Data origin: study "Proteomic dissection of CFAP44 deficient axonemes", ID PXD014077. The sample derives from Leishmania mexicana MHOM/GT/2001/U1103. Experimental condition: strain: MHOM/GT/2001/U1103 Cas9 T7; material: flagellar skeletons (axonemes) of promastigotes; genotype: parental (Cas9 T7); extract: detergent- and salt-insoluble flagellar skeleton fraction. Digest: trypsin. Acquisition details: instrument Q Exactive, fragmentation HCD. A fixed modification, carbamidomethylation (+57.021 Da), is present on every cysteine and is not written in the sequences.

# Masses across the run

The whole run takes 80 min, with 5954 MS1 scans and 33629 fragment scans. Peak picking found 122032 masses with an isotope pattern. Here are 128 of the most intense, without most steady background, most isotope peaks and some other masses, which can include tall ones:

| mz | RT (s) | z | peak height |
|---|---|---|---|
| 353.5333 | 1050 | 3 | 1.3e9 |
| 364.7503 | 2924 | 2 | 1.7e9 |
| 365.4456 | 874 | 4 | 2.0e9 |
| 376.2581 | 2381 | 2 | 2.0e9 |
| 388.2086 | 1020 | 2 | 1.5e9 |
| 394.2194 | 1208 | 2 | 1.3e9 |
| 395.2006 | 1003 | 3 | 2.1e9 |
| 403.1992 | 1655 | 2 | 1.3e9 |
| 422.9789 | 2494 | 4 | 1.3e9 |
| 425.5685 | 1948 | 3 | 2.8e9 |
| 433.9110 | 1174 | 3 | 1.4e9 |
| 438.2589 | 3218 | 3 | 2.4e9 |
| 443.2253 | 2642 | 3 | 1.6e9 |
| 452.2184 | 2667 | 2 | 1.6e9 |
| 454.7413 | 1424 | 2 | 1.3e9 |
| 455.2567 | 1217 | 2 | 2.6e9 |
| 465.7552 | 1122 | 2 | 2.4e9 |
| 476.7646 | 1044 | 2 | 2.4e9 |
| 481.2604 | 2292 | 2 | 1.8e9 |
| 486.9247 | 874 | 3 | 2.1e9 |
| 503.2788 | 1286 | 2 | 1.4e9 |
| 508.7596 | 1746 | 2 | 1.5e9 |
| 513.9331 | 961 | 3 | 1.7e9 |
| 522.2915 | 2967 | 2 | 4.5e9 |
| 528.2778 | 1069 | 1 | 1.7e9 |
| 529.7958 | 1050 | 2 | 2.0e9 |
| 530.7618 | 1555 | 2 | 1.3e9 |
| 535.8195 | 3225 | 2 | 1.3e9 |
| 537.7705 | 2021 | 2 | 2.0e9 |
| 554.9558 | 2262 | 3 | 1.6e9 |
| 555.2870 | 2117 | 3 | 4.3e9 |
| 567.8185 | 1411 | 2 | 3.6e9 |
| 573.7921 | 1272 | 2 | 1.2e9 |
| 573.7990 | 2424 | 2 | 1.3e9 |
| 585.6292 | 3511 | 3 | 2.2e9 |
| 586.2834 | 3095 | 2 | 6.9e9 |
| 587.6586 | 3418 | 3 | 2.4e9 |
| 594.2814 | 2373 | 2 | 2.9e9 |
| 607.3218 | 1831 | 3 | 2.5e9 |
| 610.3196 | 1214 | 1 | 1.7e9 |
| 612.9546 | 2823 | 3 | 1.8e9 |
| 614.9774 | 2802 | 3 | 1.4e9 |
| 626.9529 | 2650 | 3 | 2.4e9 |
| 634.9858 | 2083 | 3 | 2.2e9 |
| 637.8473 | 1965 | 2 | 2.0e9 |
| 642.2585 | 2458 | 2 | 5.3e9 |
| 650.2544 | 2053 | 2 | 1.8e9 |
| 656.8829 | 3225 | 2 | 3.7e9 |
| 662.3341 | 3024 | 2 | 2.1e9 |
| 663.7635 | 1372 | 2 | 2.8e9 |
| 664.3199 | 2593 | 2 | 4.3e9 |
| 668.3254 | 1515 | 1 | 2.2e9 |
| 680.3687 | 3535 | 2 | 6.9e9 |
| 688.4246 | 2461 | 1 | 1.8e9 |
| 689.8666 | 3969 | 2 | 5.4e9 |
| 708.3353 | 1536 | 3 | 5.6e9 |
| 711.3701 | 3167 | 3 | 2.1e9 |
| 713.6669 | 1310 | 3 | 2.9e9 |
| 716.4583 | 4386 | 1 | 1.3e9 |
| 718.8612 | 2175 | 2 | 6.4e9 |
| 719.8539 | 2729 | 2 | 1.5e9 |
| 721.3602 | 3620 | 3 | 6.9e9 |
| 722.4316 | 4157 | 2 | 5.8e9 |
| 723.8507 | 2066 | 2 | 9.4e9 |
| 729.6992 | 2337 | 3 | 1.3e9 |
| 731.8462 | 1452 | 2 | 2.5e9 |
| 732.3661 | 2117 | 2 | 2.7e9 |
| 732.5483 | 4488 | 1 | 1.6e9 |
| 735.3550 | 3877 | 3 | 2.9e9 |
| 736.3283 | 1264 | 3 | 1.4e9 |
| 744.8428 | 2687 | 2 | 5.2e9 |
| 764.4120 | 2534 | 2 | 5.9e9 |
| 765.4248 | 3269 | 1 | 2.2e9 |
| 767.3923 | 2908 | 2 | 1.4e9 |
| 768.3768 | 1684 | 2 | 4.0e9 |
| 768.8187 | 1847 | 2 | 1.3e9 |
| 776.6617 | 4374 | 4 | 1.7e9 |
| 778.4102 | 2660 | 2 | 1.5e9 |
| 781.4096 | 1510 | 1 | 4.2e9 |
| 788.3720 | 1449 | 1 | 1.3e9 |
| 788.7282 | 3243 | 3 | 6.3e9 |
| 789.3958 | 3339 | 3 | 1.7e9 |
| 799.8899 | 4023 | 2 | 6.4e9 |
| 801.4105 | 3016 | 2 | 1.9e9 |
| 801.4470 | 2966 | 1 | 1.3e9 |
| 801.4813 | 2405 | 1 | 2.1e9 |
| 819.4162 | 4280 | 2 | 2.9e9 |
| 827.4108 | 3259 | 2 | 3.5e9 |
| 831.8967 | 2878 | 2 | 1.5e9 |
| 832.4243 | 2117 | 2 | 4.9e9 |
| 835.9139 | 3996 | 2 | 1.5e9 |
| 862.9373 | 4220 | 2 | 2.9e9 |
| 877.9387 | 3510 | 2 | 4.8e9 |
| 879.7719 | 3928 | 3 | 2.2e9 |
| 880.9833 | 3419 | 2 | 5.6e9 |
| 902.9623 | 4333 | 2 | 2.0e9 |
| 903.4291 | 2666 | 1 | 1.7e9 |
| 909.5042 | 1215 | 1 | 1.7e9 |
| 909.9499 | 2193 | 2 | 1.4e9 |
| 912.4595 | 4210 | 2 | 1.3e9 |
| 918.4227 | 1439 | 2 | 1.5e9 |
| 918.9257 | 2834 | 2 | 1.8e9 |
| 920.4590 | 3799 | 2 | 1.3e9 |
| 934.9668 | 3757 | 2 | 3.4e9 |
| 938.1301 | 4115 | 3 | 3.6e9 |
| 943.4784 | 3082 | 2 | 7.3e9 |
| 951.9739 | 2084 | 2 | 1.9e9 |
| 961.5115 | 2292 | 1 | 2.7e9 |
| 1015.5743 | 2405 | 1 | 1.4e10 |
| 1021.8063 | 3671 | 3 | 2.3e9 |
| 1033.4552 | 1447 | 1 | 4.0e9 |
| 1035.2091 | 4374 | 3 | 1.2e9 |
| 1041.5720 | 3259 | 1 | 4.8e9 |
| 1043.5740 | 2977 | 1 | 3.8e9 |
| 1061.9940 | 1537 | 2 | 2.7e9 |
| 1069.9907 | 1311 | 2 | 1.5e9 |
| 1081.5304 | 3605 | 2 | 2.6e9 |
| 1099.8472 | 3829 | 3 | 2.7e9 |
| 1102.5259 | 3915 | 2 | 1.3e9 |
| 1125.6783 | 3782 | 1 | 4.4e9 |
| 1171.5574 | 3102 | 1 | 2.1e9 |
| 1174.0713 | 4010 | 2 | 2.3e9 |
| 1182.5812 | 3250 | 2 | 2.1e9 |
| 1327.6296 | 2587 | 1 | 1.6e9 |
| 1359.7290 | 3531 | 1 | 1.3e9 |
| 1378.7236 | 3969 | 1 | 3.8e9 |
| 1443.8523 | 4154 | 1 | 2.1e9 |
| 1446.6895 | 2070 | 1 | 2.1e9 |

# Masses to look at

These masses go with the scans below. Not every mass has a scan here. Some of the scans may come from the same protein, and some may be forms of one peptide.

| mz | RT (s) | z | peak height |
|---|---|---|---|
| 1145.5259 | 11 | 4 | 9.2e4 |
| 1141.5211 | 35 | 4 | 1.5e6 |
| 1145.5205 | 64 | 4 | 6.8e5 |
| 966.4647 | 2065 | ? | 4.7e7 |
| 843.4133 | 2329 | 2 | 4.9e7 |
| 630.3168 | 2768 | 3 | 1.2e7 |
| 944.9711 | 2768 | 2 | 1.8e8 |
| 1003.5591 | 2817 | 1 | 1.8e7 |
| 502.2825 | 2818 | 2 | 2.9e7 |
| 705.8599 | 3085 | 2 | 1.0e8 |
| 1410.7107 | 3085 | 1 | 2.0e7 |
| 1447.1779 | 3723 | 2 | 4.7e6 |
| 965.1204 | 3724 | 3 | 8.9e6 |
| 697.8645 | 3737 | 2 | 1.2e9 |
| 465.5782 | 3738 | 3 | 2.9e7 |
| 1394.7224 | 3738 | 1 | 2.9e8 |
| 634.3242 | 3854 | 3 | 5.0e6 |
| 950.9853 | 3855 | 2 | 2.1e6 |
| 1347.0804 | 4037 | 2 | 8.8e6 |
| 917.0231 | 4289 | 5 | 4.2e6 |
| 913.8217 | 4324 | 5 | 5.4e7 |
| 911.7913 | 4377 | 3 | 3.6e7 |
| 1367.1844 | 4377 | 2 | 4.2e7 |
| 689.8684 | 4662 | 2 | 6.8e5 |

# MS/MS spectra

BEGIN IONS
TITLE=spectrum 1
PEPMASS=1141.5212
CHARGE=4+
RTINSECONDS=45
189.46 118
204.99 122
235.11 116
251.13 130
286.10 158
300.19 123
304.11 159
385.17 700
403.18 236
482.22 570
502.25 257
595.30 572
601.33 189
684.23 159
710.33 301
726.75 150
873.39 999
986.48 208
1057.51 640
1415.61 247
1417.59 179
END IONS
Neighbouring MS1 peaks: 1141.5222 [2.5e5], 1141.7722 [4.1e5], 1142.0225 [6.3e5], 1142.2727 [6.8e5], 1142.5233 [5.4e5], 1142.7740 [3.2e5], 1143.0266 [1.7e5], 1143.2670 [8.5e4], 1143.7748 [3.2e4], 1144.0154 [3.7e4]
Top hit: VSDTVVEPYNTTLSVHQLVENSDESMCIDNEALYDICFR (confidence 0.90)
Source protein: Tubulin beta chain (LMXM_32_0794, E9B3R4)
Marked peaks: y6+ at 873.39, b4-H2O+ at 385.17, y8+ at 1057.51, y4+ at 595.30, y3+ at 482.22, y5+ at 710.33, b5+ at 502.25, y11+ at 1415.61, b4+ at 403.18, y7+ at 986.48, b6+ at 601.33, int(TVV) at 300.19

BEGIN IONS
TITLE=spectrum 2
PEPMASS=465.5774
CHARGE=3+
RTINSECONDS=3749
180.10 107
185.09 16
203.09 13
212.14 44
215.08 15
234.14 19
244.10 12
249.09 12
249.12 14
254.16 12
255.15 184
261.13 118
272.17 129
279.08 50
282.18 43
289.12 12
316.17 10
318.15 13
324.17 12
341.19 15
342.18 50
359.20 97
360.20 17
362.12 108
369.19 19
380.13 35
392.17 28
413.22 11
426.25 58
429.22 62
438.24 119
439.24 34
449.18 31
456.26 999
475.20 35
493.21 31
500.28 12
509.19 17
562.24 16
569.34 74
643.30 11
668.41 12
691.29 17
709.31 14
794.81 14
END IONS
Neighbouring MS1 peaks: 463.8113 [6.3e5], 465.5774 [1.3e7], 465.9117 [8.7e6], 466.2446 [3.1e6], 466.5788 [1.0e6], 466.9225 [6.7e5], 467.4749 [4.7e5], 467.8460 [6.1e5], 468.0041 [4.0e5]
Top hit: IM[Oxidation]MTFSVIPSPR (confidence 0.98)
Source protein: Tubulin beta chain (LMXM_32_0794, E9B3R4)
Marked peaks: y4+ at 456.26, y2-NH3+ at 255.15, y2+ at 272.17, y4-H2O+ at 438.24, b2+ at 261.13, int(M[Oxidation]MT-H2O) at 362.12, y3+ at 359.20, y5+ at 569.34, b4-CH4SO+ at 429.22, y3-NH3+ at 342.18, int(M[Oxidation]M) at 279.08, b4-H2O+ at 475.20, int(M[Oxidation]MT) at 380.13, b4+ at 493.21, b3+ at 392.17, int(PS) at 185.09, y3-H2O+ at 341.19, b6-H2O+ at 709.31, int(TF) at 249.12, y2-H2O+ at 254.16, y6+ at 668.41

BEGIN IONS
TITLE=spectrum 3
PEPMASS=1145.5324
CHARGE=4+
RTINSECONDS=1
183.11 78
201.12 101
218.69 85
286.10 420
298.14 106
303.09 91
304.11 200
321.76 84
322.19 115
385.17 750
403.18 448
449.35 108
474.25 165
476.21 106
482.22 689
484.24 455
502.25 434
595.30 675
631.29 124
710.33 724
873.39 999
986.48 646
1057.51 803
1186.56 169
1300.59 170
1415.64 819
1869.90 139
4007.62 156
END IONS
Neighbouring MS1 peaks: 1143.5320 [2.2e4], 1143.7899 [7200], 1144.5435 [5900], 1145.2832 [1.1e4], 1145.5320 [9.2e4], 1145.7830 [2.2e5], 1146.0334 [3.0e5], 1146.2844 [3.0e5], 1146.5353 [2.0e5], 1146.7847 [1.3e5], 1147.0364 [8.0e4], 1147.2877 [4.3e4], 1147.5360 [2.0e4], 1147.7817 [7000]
Against scan 1, the neutral mass is about 16.04 Da heavier. Recurring here: that scan's b4+, b5+, y3+, y4+, y5+, y6+, y7+ and y8+.
Top hit: VSDTVVEPYNTTLSVHQLVENSDESM[Oxidation]CIDNEALYDICFR (confidence 0.90)
Source protein: Tubulin beta chain (LMXM_32_0794, E9B3R4)
Marked peaks: y6+ at 873.39, y8+ at 1057.51, b4-H2O+ at 385.17, y5+ at 710.33, y3+ at 482.22, y4+ at 595.30, y7+ at 986.48, b5-H2O+ at 484.24, b4+ at 403.18, b5+ at 502.25, int(SDT-H2O) at 286.10, int(SDT) at 304.11, y10+ at 1300.59, y9+ at 1186.56, a5+ at 474.25, y2+ at 322.19, int(PYNT) at 476.21, int(TV) at 201.12, int(TV-H2O) at 183.11

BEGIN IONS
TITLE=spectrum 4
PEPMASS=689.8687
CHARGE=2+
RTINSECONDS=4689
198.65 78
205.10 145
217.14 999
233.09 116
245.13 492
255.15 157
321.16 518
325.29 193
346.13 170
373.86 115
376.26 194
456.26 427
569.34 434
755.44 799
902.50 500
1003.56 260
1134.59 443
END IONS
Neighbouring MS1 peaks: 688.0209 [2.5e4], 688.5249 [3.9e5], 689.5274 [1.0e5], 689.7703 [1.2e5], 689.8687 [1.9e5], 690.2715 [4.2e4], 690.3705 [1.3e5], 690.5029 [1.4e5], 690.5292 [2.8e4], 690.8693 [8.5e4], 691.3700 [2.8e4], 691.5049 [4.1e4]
Compared with scan 2, this peptide measures about 15.99 Da lighter. Recurring here: scan 2's y4+ and y5+. Moved by the same mass: scan 2's b2+ to 245.13.
Top hit: IMMTFSVIPSPR (confidence 0.99)
Source protein: Tubulin beta chain (LMXM_32_0794, E9B3R4)
Marked peaks: a2+ at 217.14, y7+ at 755.44, y8+ at 902.50, b2+ at 245.13, y10+ at 1134.59, y5+ at 569.34, y4+ at 456.26, y9+ at 1003.56, y2-NH3+ at 255.15, int(MT-CO) at 205.10, int(MT) at 233.09

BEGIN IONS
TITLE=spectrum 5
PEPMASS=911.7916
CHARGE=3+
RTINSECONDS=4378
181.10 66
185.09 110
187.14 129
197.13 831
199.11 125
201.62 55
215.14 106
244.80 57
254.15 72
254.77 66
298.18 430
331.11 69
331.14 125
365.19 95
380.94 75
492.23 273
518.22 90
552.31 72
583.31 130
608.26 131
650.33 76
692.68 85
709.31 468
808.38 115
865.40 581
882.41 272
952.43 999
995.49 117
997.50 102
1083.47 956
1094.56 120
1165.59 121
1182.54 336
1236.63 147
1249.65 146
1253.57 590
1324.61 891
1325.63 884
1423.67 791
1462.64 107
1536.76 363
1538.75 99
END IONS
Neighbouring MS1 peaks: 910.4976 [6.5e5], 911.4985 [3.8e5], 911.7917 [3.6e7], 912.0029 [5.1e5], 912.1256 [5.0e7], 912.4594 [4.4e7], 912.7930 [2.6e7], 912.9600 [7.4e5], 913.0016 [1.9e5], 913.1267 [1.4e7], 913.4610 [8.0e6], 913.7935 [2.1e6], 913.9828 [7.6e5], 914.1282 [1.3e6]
Top hit: LTTPTFGDLNHLVAAVMSGVTCCLR (confidence 0.99)
Source protein: Tubulin beta chain (LMXM_32_0794, E9B3R4)
Marked peaks: y8+ at 952.43, y9+ at 1083.47, y12+ at 1324.61, b2-H2O+ at 197.13, y13+ at 1423.67, y11+ at 1253.57, y7+ at 865.40, y5+ at 709.31, b3-H2O+ at 298.18, y14+ at 1536.76, y10+ at 1182.54, y4+ at 608.26, a2+ at 187.14, int(TP) at 199.11, y6+ at 808.38, b2+ at 215.14, int(LNH) at 365.19, int(PTFGD) at 518.22, int(TP-H2O) at 181.10

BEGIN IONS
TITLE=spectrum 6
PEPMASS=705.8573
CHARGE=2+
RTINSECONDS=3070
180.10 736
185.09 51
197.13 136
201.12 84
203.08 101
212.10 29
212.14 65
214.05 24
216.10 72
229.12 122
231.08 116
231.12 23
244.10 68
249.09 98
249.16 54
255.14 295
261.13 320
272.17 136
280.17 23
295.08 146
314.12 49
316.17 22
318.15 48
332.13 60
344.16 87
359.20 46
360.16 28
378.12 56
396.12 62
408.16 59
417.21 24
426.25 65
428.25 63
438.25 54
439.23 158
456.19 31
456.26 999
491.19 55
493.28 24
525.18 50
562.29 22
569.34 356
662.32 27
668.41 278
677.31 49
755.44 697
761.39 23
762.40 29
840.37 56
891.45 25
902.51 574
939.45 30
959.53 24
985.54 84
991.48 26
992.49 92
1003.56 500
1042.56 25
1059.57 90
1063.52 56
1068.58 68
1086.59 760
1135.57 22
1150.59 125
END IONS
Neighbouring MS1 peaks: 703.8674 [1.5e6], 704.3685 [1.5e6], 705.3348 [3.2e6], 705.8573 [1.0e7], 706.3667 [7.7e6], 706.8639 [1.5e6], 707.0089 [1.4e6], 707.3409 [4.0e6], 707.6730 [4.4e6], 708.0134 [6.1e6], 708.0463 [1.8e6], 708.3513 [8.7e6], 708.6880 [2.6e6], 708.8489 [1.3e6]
Relative to scan 2, this peptide measures about 15.99 Da heavier. Shared peaks include that scan's b2+, y2+, y3+, y4+, y5+ and y6+. Shifted by that mass: scan 2's b3+ to 408.16.
Top hit: IM[Oxidation]M[Oxidation]TFSVIPSPR (confidence 0.99)
Source protein: Tubulin beta chain (LMXM_32_0794, E9B3R4)
Marked peaks: y4+ at 456.26, y10-CH4SO+ at 1086.59, y7+ at 755.44, y8+ at 902.51, y9+ at 1003.56, y5+ at 569.34, b2+ at 261.13, y2-NH3+ at 255.14, y6+ at 668.41, y4-NH3+ at 439.23, int(M[Oxidation]M[Oxidation]) at 295.08, b2-CH4SO+ at 197.13, y2+ at 272.17, y10+ at 1150.59, int(M[Oxidation]T-H2O) at 231.08, int(M[Oxidation]T) at 249.09, b3-CH4SO+ at 344.16, y9-H2O+ at 985.54, int(M[Oxidation]M[Oxidation]T) at 396.12, b3+ at 408.16, int(M[Oxidation]M[Oxidation]T-H2O) at 378.12, b4-H2O+ at 491.19, y4-H2O+ at 438.25, int(PS) at 185.09, y3+ at 359.20, y9-H2O++ at 493.28

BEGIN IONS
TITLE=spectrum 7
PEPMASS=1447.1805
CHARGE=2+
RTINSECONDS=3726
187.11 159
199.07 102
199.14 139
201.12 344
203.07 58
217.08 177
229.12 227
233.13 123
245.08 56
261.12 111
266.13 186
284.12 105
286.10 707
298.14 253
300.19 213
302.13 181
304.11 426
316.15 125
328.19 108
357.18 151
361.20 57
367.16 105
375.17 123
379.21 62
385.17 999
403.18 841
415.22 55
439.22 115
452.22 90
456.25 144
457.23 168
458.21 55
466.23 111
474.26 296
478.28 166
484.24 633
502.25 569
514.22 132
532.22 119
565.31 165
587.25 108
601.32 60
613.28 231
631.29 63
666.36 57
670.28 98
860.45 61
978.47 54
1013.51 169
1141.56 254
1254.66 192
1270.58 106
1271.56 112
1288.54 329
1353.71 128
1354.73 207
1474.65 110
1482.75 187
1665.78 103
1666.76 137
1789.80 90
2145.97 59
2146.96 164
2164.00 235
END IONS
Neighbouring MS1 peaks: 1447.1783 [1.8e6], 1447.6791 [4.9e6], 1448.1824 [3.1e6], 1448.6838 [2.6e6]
Against scan 1, the neutral mass is about 1669.71 Da lighter. Shared peaks include scan 1's b4+, b5+ and b6+.
Top hit: VSDTVVEPYNTTLSVHQLVENSDESM (confidence 0.90)
Source protein: Tubulin beta chain (LMXM_32_0794, E9B3R4)
Marked peaks: b4-H2O+ at 385.17, b4+ at 403.18, int(SDT-H2O) at 286.10, b5-H2O+ at 484.24, b5+ at 502.25, int(SDT) at 304.11, y11+ at 1288.54, a5+ at 474.26, int(DTV-H2O) at 298.14, y19+ at 2164.00, int(TVV) at 300.19, b3+ at 302.13, int(VHQL) at 478.28, y19-NH3+ at 2146.96, b2+ at 187.11, int(LVEN) at 456.25, int(DTV) at 316.15, y13+ at 1474.65, int(VVE) at 328.19, b3-H2O+ at 284.12, int(SVHQ) at 452.22, int(HQL) at 379.21, b6+ at 601.32, y19-H2O+ at 2145.97, int(DTVV) at 415.22

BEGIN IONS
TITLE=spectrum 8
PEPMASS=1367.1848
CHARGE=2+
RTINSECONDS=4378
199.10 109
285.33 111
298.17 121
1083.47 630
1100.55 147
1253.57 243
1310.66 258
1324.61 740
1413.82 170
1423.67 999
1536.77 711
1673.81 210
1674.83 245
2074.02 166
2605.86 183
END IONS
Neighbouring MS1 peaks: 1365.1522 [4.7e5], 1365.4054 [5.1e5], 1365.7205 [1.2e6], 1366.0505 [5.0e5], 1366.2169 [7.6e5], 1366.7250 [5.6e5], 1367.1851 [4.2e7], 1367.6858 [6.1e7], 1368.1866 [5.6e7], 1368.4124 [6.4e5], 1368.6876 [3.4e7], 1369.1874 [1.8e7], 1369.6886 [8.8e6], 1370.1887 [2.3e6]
The same neutral mass as scan 5, in a different charge state and at about the same time. The peaks in common include scan 5's y9+, y11+, y12+, y13+ and y14+.
Top hit: LTTPTFGDLNHLVAAVMSGVTCCLR (confidence 0.90)
Source protein: Tubulin beta chain (LMXM_32_0794, E9B3R4)
Marked peaks: y13+ at 1423.67, y12+ at 1324.61, y14+ at 1536.77, y9+ at 1083.47, b12+ at 1310.66, y15+ M+1 at 1674.83, y11+ at 1253.57, y15+ at 1673.81, b3-H2O+ at 298.17, int(TP) at 199.10

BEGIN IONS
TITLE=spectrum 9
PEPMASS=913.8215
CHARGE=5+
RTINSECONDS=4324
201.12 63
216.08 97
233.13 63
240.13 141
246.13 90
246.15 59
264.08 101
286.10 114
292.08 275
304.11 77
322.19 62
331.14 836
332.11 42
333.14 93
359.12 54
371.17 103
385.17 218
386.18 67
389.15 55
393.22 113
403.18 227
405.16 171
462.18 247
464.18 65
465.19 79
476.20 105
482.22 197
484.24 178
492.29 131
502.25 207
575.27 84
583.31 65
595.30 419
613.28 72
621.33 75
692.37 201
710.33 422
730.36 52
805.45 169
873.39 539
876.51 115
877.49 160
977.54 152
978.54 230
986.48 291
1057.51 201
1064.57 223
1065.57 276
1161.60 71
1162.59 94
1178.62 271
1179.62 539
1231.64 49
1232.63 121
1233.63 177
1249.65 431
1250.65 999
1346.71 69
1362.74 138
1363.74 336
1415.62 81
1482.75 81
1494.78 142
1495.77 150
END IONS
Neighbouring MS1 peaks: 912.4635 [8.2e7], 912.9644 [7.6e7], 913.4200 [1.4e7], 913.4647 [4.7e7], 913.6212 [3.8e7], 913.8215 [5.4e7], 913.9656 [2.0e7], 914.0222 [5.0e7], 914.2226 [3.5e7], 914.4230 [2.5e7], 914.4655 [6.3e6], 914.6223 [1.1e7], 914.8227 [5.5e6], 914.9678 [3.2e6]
Top hit: VSDTVVEPYNTTLSVHQLVENSDESMCIDNEALYDICFR as its M+2 isotope (confidence 0.75); else VSDTVVEPYNTTLSVHQLVEN[Deamidated]SDESMCIDNEALYDICFR as its M+1 isotope (confidence 0.05); else VSDTVVEPYN[Deamidated]TTLSVHQLVENSDESMCIDNEALYDICFR as its M+1 isotope (confidence 0.05)
Deamidation and a 13C precursor both add about 1 Da.
Source protein: Tubulin beta chain (LMXM_32_0794, E9B3R4)
Marked peaks under the best match: y6+ at 873.39, y5+ at 710.33, y4+ at 595.30, y7+ at 986.48, b4+ at 403.18, b4-H2O+ at 385.17, b5+ at 502.25, y8+ at 1057.51, y3+ at 482.22, b5-H2O+ at 484.24, int(MCI) at 405.16, int(SDT-H2O) at 286.10, y11+ at 1415.62, y3-NH3+ at 465.19, int(SDT) at 304.11, b6-H2O+ at 583.31, y2+ at 322.19, int(CID) at 389.15, int(DNE) at 359.12, b7+ at 730.36, int(SDE) at 332.11

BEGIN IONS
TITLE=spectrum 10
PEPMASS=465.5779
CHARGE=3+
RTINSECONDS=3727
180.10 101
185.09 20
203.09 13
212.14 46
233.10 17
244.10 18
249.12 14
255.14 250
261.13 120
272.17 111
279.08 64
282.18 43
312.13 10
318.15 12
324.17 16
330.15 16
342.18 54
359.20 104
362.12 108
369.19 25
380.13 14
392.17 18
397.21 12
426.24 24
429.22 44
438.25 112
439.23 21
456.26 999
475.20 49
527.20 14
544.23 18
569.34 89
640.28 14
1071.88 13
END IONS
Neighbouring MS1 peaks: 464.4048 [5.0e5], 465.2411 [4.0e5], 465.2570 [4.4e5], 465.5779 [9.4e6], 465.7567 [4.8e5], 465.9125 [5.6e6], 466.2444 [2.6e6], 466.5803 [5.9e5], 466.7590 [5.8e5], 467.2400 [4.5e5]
Same precursor as scan 2 and at about the same time. The peaks in common include that scan's b2+, b3+, y2+, y3+, y4+ and y5+.
Top hit: IM[Oxidation]MTFSVIPSPR (confidence 0.99)
Source protein: Tubulin beta chain (LMXM_32_0794, E9B3R4)
Marked peaks: y4+ at 456.26, y2-NH3+ at 255.14, b2+ at 261.13, y4-H2O+ at 438.25, y2+ at 272.17, int(M[Oxidation]MT-H2O) at 362.12, y3+ at 359.20, y3++ at 180.10, y5+ at 569.34, int(M[Oxidation]M) at 279.08, y3-NH3+ at 342.18, b4-H2O+ at 475.20, b4-CH4SO+ at 429.22, y4-NH3+ at 439.23, int(PS) at 185.09, b3+ at 392.17, int(MT) at 233.10, int(TF) at 249.12, int(M[Oxidation]MTF) at 527.20, int(M[Oxidation]MT) at 380.13, b5+ at 640.28

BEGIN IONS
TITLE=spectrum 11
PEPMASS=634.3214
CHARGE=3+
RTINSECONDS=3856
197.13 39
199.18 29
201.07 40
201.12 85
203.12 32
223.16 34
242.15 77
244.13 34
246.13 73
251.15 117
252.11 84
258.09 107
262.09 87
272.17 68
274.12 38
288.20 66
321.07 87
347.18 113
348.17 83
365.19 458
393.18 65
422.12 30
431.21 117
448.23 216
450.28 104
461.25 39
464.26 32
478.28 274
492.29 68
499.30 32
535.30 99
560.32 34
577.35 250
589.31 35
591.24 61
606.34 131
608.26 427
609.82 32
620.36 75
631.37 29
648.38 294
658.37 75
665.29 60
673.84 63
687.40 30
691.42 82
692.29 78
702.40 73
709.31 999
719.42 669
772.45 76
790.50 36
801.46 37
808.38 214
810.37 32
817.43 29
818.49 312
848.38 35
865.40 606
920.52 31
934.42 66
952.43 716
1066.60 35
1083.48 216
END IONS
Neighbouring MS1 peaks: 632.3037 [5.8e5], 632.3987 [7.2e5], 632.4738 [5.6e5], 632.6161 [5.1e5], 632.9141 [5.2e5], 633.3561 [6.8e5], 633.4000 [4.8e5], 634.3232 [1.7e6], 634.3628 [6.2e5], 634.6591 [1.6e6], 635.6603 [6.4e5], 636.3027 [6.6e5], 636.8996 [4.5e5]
Against scan 5, this peptide measures about 832.41 Da lighter. Shared peaks include that scan's y4+, y5+, y6+, y7+, y8+ and y9+.
Top hit: LNHLVAAVMSGVTCCLR (confidence 0.99)
Source protein: Tubulin beta chain (LMXM_32_0794, E9B3R4)
Marked peaks: y5+ at 709.31, y8+ at 952.43, b7+ at 719.42, y7+ at 865.40, b3+ at 365.19, y4+ at 608.26, b8+ at 818.49, b6+ at 648.38, b4+ at 478.28, b5+ at 577.35, y9+ at 1083.48, y3+ at 448.23, y6+ at 808.38, y3-NH3+ at 431.21, int(HL) at 251.15, b3-H2O+ at 347.18, a4+ at 450.28, int(TC) at 262.09, int(CC) at 321.07, int(VT) at 201.12, int(NH) at 252.11, b3-NH3+ at 348.17, a7+ at 691.42, y5-NH3+ at 692.29, int(VAA) at 242.15, int(CL-CO) at 246.13, b7-NH3+ at 702.40, y8-H2O+ at 934.42, y2+ at 288.20, y4-NH3+ at 591.24, b4-NH3+ at 461.25, int(CL) at 274.12, b8-NH3+ at 801.46, a8+ at 790.50, y7-NH3+ at 848.38, b5-NH3+ at 560.32, int(HL-CO) at 223.16, int(SGV) at 244.13, int(NHLV) at 464.26, int(TCC) at 422.12

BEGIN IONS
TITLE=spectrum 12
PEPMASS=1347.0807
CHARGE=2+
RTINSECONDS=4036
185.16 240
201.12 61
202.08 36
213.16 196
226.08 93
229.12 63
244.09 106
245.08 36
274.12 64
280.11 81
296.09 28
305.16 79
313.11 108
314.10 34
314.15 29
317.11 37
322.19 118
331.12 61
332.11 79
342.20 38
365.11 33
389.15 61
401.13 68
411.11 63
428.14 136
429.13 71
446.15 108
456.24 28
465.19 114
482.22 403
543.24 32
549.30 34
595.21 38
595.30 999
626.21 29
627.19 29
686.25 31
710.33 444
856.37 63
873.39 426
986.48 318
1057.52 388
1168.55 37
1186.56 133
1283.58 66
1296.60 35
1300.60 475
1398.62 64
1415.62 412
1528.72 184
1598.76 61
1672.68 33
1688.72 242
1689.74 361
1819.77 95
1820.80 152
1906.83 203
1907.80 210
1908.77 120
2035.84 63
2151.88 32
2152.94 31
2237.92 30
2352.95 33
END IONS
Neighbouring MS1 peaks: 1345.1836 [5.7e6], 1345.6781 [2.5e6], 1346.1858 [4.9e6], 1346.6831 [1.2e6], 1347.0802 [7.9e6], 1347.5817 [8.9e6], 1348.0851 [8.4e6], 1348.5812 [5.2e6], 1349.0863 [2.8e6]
Compared with scan 1, this peptide measures about 1869.91 Da lighter. Recurring here: that scan's y3+, y4+, y5+, y6+, y7+, y8+ and y11+.
Top hit: LVENSDESMCIDNEALYDICFR (confidence 0.99)
Source protein: Tubulin beta chain (LMXM_32_0794, E9B3R4)
Marked peaks: y4+ at 595.30, y10+ at 1300.60, y5+ at 710.33, y6+ at 873.39, y11+ at 1415.62, y3+ at 482.22, y8+ at 1057.52, y7+ at 986.48, y13+ at 1688.72, a2+ at 185.16, y15+ at 1906.83, b2+ at 213.16, y12+ at 1528.72, y9+ at 1186.56, y2+ at 322.19, y3-NH3+ at 465.19, int(ENS-H2O) at 313.11, int(ENSD) at 446.15, int(EN) at 244.09, y14+ at 1819.77, int(EN-H2O) at 226.08, y2-NH3+ at 305.16, int(SDE) at 332.11, y10-NH3+ at 1283.58, int(CI) at 274.12, y16+ at 2035.84, b8-H2O+ at 856.37, int(VE) at 229.12, int(VE-CO) at 201.12, int(CID) at 389.15, int(ENS) at 331.12, b3+ at 342.20, int(NSD) at 317.11, y9-H2O+ at 1168.55, int(NS) at 202.08, int(DE) at 245.08, int(SDE-H2O) at 314.10, y18+ at 2237.92, b4+ at 456.24

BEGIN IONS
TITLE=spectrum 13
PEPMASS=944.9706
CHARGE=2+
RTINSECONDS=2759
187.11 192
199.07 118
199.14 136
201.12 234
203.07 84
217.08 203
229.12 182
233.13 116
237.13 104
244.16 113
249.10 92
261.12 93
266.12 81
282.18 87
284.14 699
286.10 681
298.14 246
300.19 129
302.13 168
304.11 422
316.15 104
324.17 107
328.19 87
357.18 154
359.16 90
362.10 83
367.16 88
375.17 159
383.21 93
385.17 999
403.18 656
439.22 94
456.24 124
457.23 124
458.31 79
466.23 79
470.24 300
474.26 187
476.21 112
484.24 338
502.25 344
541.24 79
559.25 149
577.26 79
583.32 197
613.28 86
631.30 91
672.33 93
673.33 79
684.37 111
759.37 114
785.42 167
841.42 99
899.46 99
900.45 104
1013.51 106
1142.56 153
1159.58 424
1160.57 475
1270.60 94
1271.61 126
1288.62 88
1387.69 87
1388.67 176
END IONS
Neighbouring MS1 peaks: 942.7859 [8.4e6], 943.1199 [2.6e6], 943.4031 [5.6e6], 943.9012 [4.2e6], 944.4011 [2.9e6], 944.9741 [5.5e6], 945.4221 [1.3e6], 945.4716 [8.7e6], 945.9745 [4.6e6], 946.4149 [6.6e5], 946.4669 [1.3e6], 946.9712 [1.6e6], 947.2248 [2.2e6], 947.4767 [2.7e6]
Compared with scan 7, the neutral mass is about 1004.42 Da lighter. Shared peaks include scan 7's b2+, b3+, b4+ and b5+. Shifted by that mass: that scan's y13+ to 470.24 (y4+ here), y19+ to 1159.58 (y10+ here).
Top hit: VSDTVVEPYNTTLSVHQ (confidence 0.99)
Source protein: Tubulin beta chain (LMXM_32_0794, E9B3R4)
Marked peaks: b4-H2O+ at 385.17, y2+ at 284.14, int(SDT-H2O) at 286.10, b4+ at 403.18, y10+ M+1 at 1160.57, y10+ at 1159.58, int(SDT) at 304.11, b5+ at 502.25, b5-H2O+ at 484.24, y4+ at 470.24, int(DTV-H2O) at 298.14, int(TV) at 201.12, int(DT) at 217.08, y5+ at 583.32, b2+ at 187.11, a5+ at 474.26, int(VE) at 229.12, b3+ at 302.13, y7+ at 785.42, int(PYN) at 375.17, y10-NH3+ at 1142.56, int(VV) at 199.14, int(TVV) at 300.19, y11-H2O+ M+1 at 1271.61, int(DT-H2O) at 199.07, int(PY-CO) at 233.13, y6+ at 684.37, int(SVH) at 324.17, int(VH) at 237.13, int(DTV) at 316.15, y8+ at 899.46, y11-H2O+ at 1270.60, int(PY) at 261.12, y3+ at 383.21, y11+ at 1288.62, int(TVV-H2O) at 282.18, int(VVE) at 328.19, y12+ at 1387.69, int(SD) at 203.07, y2-H2O+ at 266.12, int(PYNTT) at 577.26

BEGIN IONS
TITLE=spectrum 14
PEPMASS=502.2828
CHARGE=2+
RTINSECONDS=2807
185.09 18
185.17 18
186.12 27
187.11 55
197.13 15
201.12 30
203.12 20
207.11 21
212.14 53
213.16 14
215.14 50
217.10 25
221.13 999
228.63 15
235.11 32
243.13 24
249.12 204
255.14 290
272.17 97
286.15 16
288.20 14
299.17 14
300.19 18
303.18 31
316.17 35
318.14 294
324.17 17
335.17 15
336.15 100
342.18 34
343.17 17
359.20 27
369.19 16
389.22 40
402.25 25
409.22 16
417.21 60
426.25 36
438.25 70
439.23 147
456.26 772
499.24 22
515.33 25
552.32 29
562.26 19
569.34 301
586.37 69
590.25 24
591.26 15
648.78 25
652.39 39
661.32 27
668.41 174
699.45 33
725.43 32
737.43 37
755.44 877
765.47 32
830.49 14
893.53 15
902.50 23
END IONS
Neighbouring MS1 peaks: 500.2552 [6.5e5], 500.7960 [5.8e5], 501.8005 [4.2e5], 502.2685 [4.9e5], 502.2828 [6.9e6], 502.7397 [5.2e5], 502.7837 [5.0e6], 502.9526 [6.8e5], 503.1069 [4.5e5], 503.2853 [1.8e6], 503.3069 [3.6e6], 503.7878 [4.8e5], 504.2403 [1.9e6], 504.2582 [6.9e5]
Compared with scan 4, this peptide measures about 375.17 Da lighter. Shared peaks include scan 4's y4+, y5+, y7+ and y8+.
Top hit: TFSVIPSPR (confidence 0.99)
Source protein: Tubulin beta chain (LMXM_32_0794, E9B3R4)
Marked peaks: a2+ at 221.13, y7+ at 755.44, y4+ at 456.26, y5+ at 569.34, b3-H2O+ at 318.14, y2-NH3+ at 255.14, b2+ at 249.12, y6+ at 668.41, y4-NH3+ at 439.23, b3+ at 336.15, y2+ at 272.17, y4-H2O+ at 438.25, b4-H2O+ at 417.21, int(SV) at 187.11, y7-H2O+ at 737.43, y3-NH3+ at 342.18, int(FS) at 235.11, y5-NH3+ at 552.32, y3+ at 359.20, int(FS-H2O) at 217.10, y8+ at 902.50, int(FS-CO) at 207.11, int(VI-CO) at 185.17, int(SVI) at 300.19, int(PS) at 185.09, y4++ at 228.63, int(VI) at 213.16

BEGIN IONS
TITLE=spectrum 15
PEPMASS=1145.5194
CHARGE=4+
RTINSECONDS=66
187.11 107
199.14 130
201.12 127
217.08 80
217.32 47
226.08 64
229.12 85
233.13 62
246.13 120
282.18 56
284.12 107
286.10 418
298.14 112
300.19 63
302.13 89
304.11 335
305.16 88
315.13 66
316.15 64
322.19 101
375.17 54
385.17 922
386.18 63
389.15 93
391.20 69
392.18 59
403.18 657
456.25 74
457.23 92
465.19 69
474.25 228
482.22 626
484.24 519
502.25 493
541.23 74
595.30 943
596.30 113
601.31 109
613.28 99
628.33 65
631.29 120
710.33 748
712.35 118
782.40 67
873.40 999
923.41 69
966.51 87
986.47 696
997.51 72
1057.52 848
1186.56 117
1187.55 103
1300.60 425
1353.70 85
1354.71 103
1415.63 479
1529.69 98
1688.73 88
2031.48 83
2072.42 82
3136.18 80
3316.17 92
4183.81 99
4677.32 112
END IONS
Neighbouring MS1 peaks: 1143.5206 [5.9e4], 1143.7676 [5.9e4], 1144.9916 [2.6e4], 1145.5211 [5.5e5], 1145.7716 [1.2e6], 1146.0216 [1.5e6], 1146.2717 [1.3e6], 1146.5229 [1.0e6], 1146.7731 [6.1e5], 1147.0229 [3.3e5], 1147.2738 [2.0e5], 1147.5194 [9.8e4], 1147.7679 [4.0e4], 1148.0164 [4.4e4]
The same precursor as scan 3. Shared peaks include that scan's y3+, y4+, y5+, y6+, y7+, y8+, y9+ and y10+.
Top hit: VSDTVVEPYNTTLSVHQLVENSDESM[Oxidation]CIDNEALYDICFR (confidence 0.90)
Source protein: Tubulin beta chain (LMXM_32_0794, E9B3R4)
Marked peaks: y6+ at 873.40, y4+ at 595.30, b4-H2O+ at 385.17, y8+ at 1057.52, y5+ at 710.33, y7+ at 986.47, b4+ at 403.18, y3+ at 482.22, b5-H2O+ at 484.24, b5+ at 502.25, y11+ at 1415.63, y10+ at 1300.60, int(SDT-H2O) at 286.10, int(SDT) at 304.11, a5+ at 474.25, int(VV) at 199.14, int(TV) at 201.12, b7-H2O+ at 712.35, y9+ at 1186.56, int(DTV-H2O) at 298.14, b6+ at 601.31, b2+ at 187.11, b3-H2O+ at 284.12, b11-H2O+ at 1187.55, y2+ at 322.19, int(CID) at 389.15, b3+ at 302.13, y2-NH3+ at 305.16, y13+ at 1688.73, int(VE) at 229.12, int(DT) at 217.08, int(LVEN) at 456.25, y3-NH3+ at 465.19, int(NEA) at 315.13, int(DTV) at 316.15, int(TVV) at 300.19, int(LYD) at 392.18, int(TVV-H2O) at 282.18, int(PYN) at 375.17

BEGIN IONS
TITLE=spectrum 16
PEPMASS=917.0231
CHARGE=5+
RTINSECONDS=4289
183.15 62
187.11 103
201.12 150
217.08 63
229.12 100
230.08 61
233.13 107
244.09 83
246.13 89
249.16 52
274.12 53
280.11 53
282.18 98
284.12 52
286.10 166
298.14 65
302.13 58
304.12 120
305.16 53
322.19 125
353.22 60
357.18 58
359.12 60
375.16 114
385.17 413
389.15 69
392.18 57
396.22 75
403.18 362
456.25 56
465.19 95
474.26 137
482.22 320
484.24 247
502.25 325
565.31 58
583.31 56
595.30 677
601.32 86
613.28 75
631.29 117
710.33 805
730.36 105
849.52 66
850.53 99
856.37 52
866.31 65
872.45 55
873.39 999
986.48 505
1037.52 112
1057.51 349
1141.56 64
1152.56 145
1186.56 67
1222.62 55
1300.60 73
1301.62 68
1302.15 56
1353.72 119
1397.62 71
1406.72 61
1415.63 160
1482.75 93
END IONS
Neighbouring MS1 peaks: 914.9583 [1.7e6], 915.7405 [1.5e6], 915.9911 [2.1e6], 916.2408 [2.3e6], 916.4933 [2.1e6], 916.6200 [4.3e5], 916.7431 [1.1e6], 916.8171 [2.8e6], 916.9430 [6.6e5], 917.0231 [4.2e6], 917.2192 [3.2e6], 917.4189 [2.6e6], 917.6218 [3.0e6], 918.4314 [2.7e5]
Top hit: VSDTVVEPYNTTLSVHQLVENSDESM[Oxidation]CIDNEALYDICFR as its M+2 isotope (confidence 0.80); else something else (confidence 0.20)
Source protein: Tubulin beta chain (LMXM_32_0794, E9B3R4), if the peptide is right
Marked peaks: y6+ at 873.39, y5+ at 710.33, y4+ at 595.30, y7+ at 986.48, b4-H2O+ at 385.17, b4+ at 403.18, y8+ at 1057.51, b5+ at 502.25, y3+ at 482.22, b5-H2O+ at 484.24, int(SDT-H2O) at 286.10, y11+ at 1415.63, int(TV) at 201.12, a5+ at 474.26, y2+ at 322.19, int(SDT) at 304.12, int(PYN) at 375.16, b7+ at 730.36, b2+ at 187.11, int(VE) at 229.12, y3-NH3+ at 465.19, int(CI-CO) at 246.13, b6+ at 601.32, int(EN) at 244.09, y10+ at 1300.60, y11-H2O+ at 1397.62, int(CID) at 389.15, y9+ at 1186.56, int(DT) at 217.08, int(DN) at 230.08, int(DNE) at 359.12, b3+ at 302.13, int(LYD) at 392.18, int(LVEN) at 456.25, b6-H2O+ at 583.31, y2-NH3+ at 305.16, int(CI) at 274.12, y6-NH3+ at 856.37, b3-H2O+ at 284.12

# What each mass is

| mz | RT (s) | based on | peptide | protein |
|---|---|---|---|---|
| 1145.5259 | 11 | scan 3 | VSDTVVEPYNTTLSVHQLVENSDESM[Oxidation]CIDNEALYDICFR | Tubulin beta chain (E9B3R4) |
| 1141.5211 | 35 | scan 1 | VSDTVVEPYNTTLSVHQLVENSDESMCIDNEALYDICFR | Tubulin beta chain (E9B3R4) |
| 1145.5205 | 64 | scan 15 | VSDTVVEPYNTTLSVHQLVENSDESM[Oxidation]CIDNEALYDICFR | Tubulin beta chain (E9B3R4) |
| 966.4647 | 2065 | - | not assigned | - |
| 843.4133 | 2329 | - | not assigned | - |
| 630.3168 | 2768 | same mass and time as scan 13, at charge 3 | VSDTVVEPYNTTLSVHQ | Tubulin beta chain (E9B3R4) |
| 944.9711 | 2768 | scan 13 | VSDTVVEPYNTTLSVHQ | Tubulin beta chain (E9B3R4) |
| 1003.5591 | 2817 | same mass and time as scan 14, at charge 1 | TFSVIPSPR | Tubulin beta chain (E9B3R4) |
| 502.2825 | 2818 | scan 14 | TFSVIPSPR | Tubulin beta chain (E9B3R4) |
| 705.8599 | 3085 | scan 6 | IM[Oxidation]M[Oxidation]TFSVIPSPR | Tubulin beta chain (E9B3R4) |
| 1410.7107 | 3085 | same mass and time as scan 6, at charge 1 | IM[Oxidation]M[Oxidation]TFSVIPSPR | Tubulin beta chain (E9B3R4) |
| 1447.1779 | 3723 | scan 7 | VSDTVVEPYNTTLSVHQLVENSDESM | Tubulin beta chain (E9B3R4) |
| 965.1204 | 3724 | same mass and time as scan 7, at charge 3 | VSDTVVEPYNTTLSVHQLVENSDESM | Tubulin beta chain (E9B3R4) |
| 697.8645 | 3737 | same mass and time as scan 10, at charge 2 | IM[Oxidation]MTFSVIPSPR | Tubulin beta chain (E9B3R4) |
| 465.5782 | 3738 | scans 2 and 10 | IM[Oxidation]MTFSVIPSPR | Tubulin beta chain (E9B3R4) |
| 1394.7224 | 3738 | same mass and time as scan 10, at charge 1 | IM[Oxidation]MTFSVIPSPR | Tubulin beta chain (E9B3R4) |
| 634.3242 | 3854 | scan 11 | LNHLVAAVMSGVTCCLR | Tubulin beta chain (E9B3R4) |
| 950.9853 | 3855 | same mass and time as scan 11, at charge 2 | LNHLVAAVMSGVTCCLR | Tubulin beta chain (E9B3R4) |
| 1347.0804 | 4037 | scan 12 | LVENSDESMCIDNEALYDICFR | Tubulin beta chain (E9B3R4) |
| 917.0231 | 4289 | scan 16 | VSDTVVEPYNTTLSVHQLVENSDESM[Oxidation]CIDNEALYDICFR as its M+2 isotope (uncertain) | Tubulin beta chain (E9B3R4), if the peptide is right |
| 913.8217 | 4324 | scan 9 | VSDTVVEPYNTTLSVHQLVENSDESMCIDNEALYDICFR as its M+2 isotope (uncertain) | Tubulin beta chain (E9B3R4) |
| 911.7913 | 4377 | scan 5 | LTTPTFGDLNHLVAAVMSGVTCCLR | Tubulin beta chain (E9B3R4) |
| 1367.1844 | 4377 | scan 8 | LTTPTFGDLNHLVAAVMSGVTCCLR | Tubulin beta chain (E9B3R4) |
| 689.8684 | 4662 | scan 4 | IMMTFSVIPSPR | Tubulin beta chain (E9B3R4) |

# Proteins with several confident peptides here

- Scans 1, 2, 3, 4, 5, 6, 7, 8, 9, 10, 11, 12, 13, 14 and 15: 8 peptides of Tubulin beta chain (LMXM_32_0794, E9B3R4). These scans cover residues 213-263 and 267-291 of its 493 residues. Scan 16 may belong here too.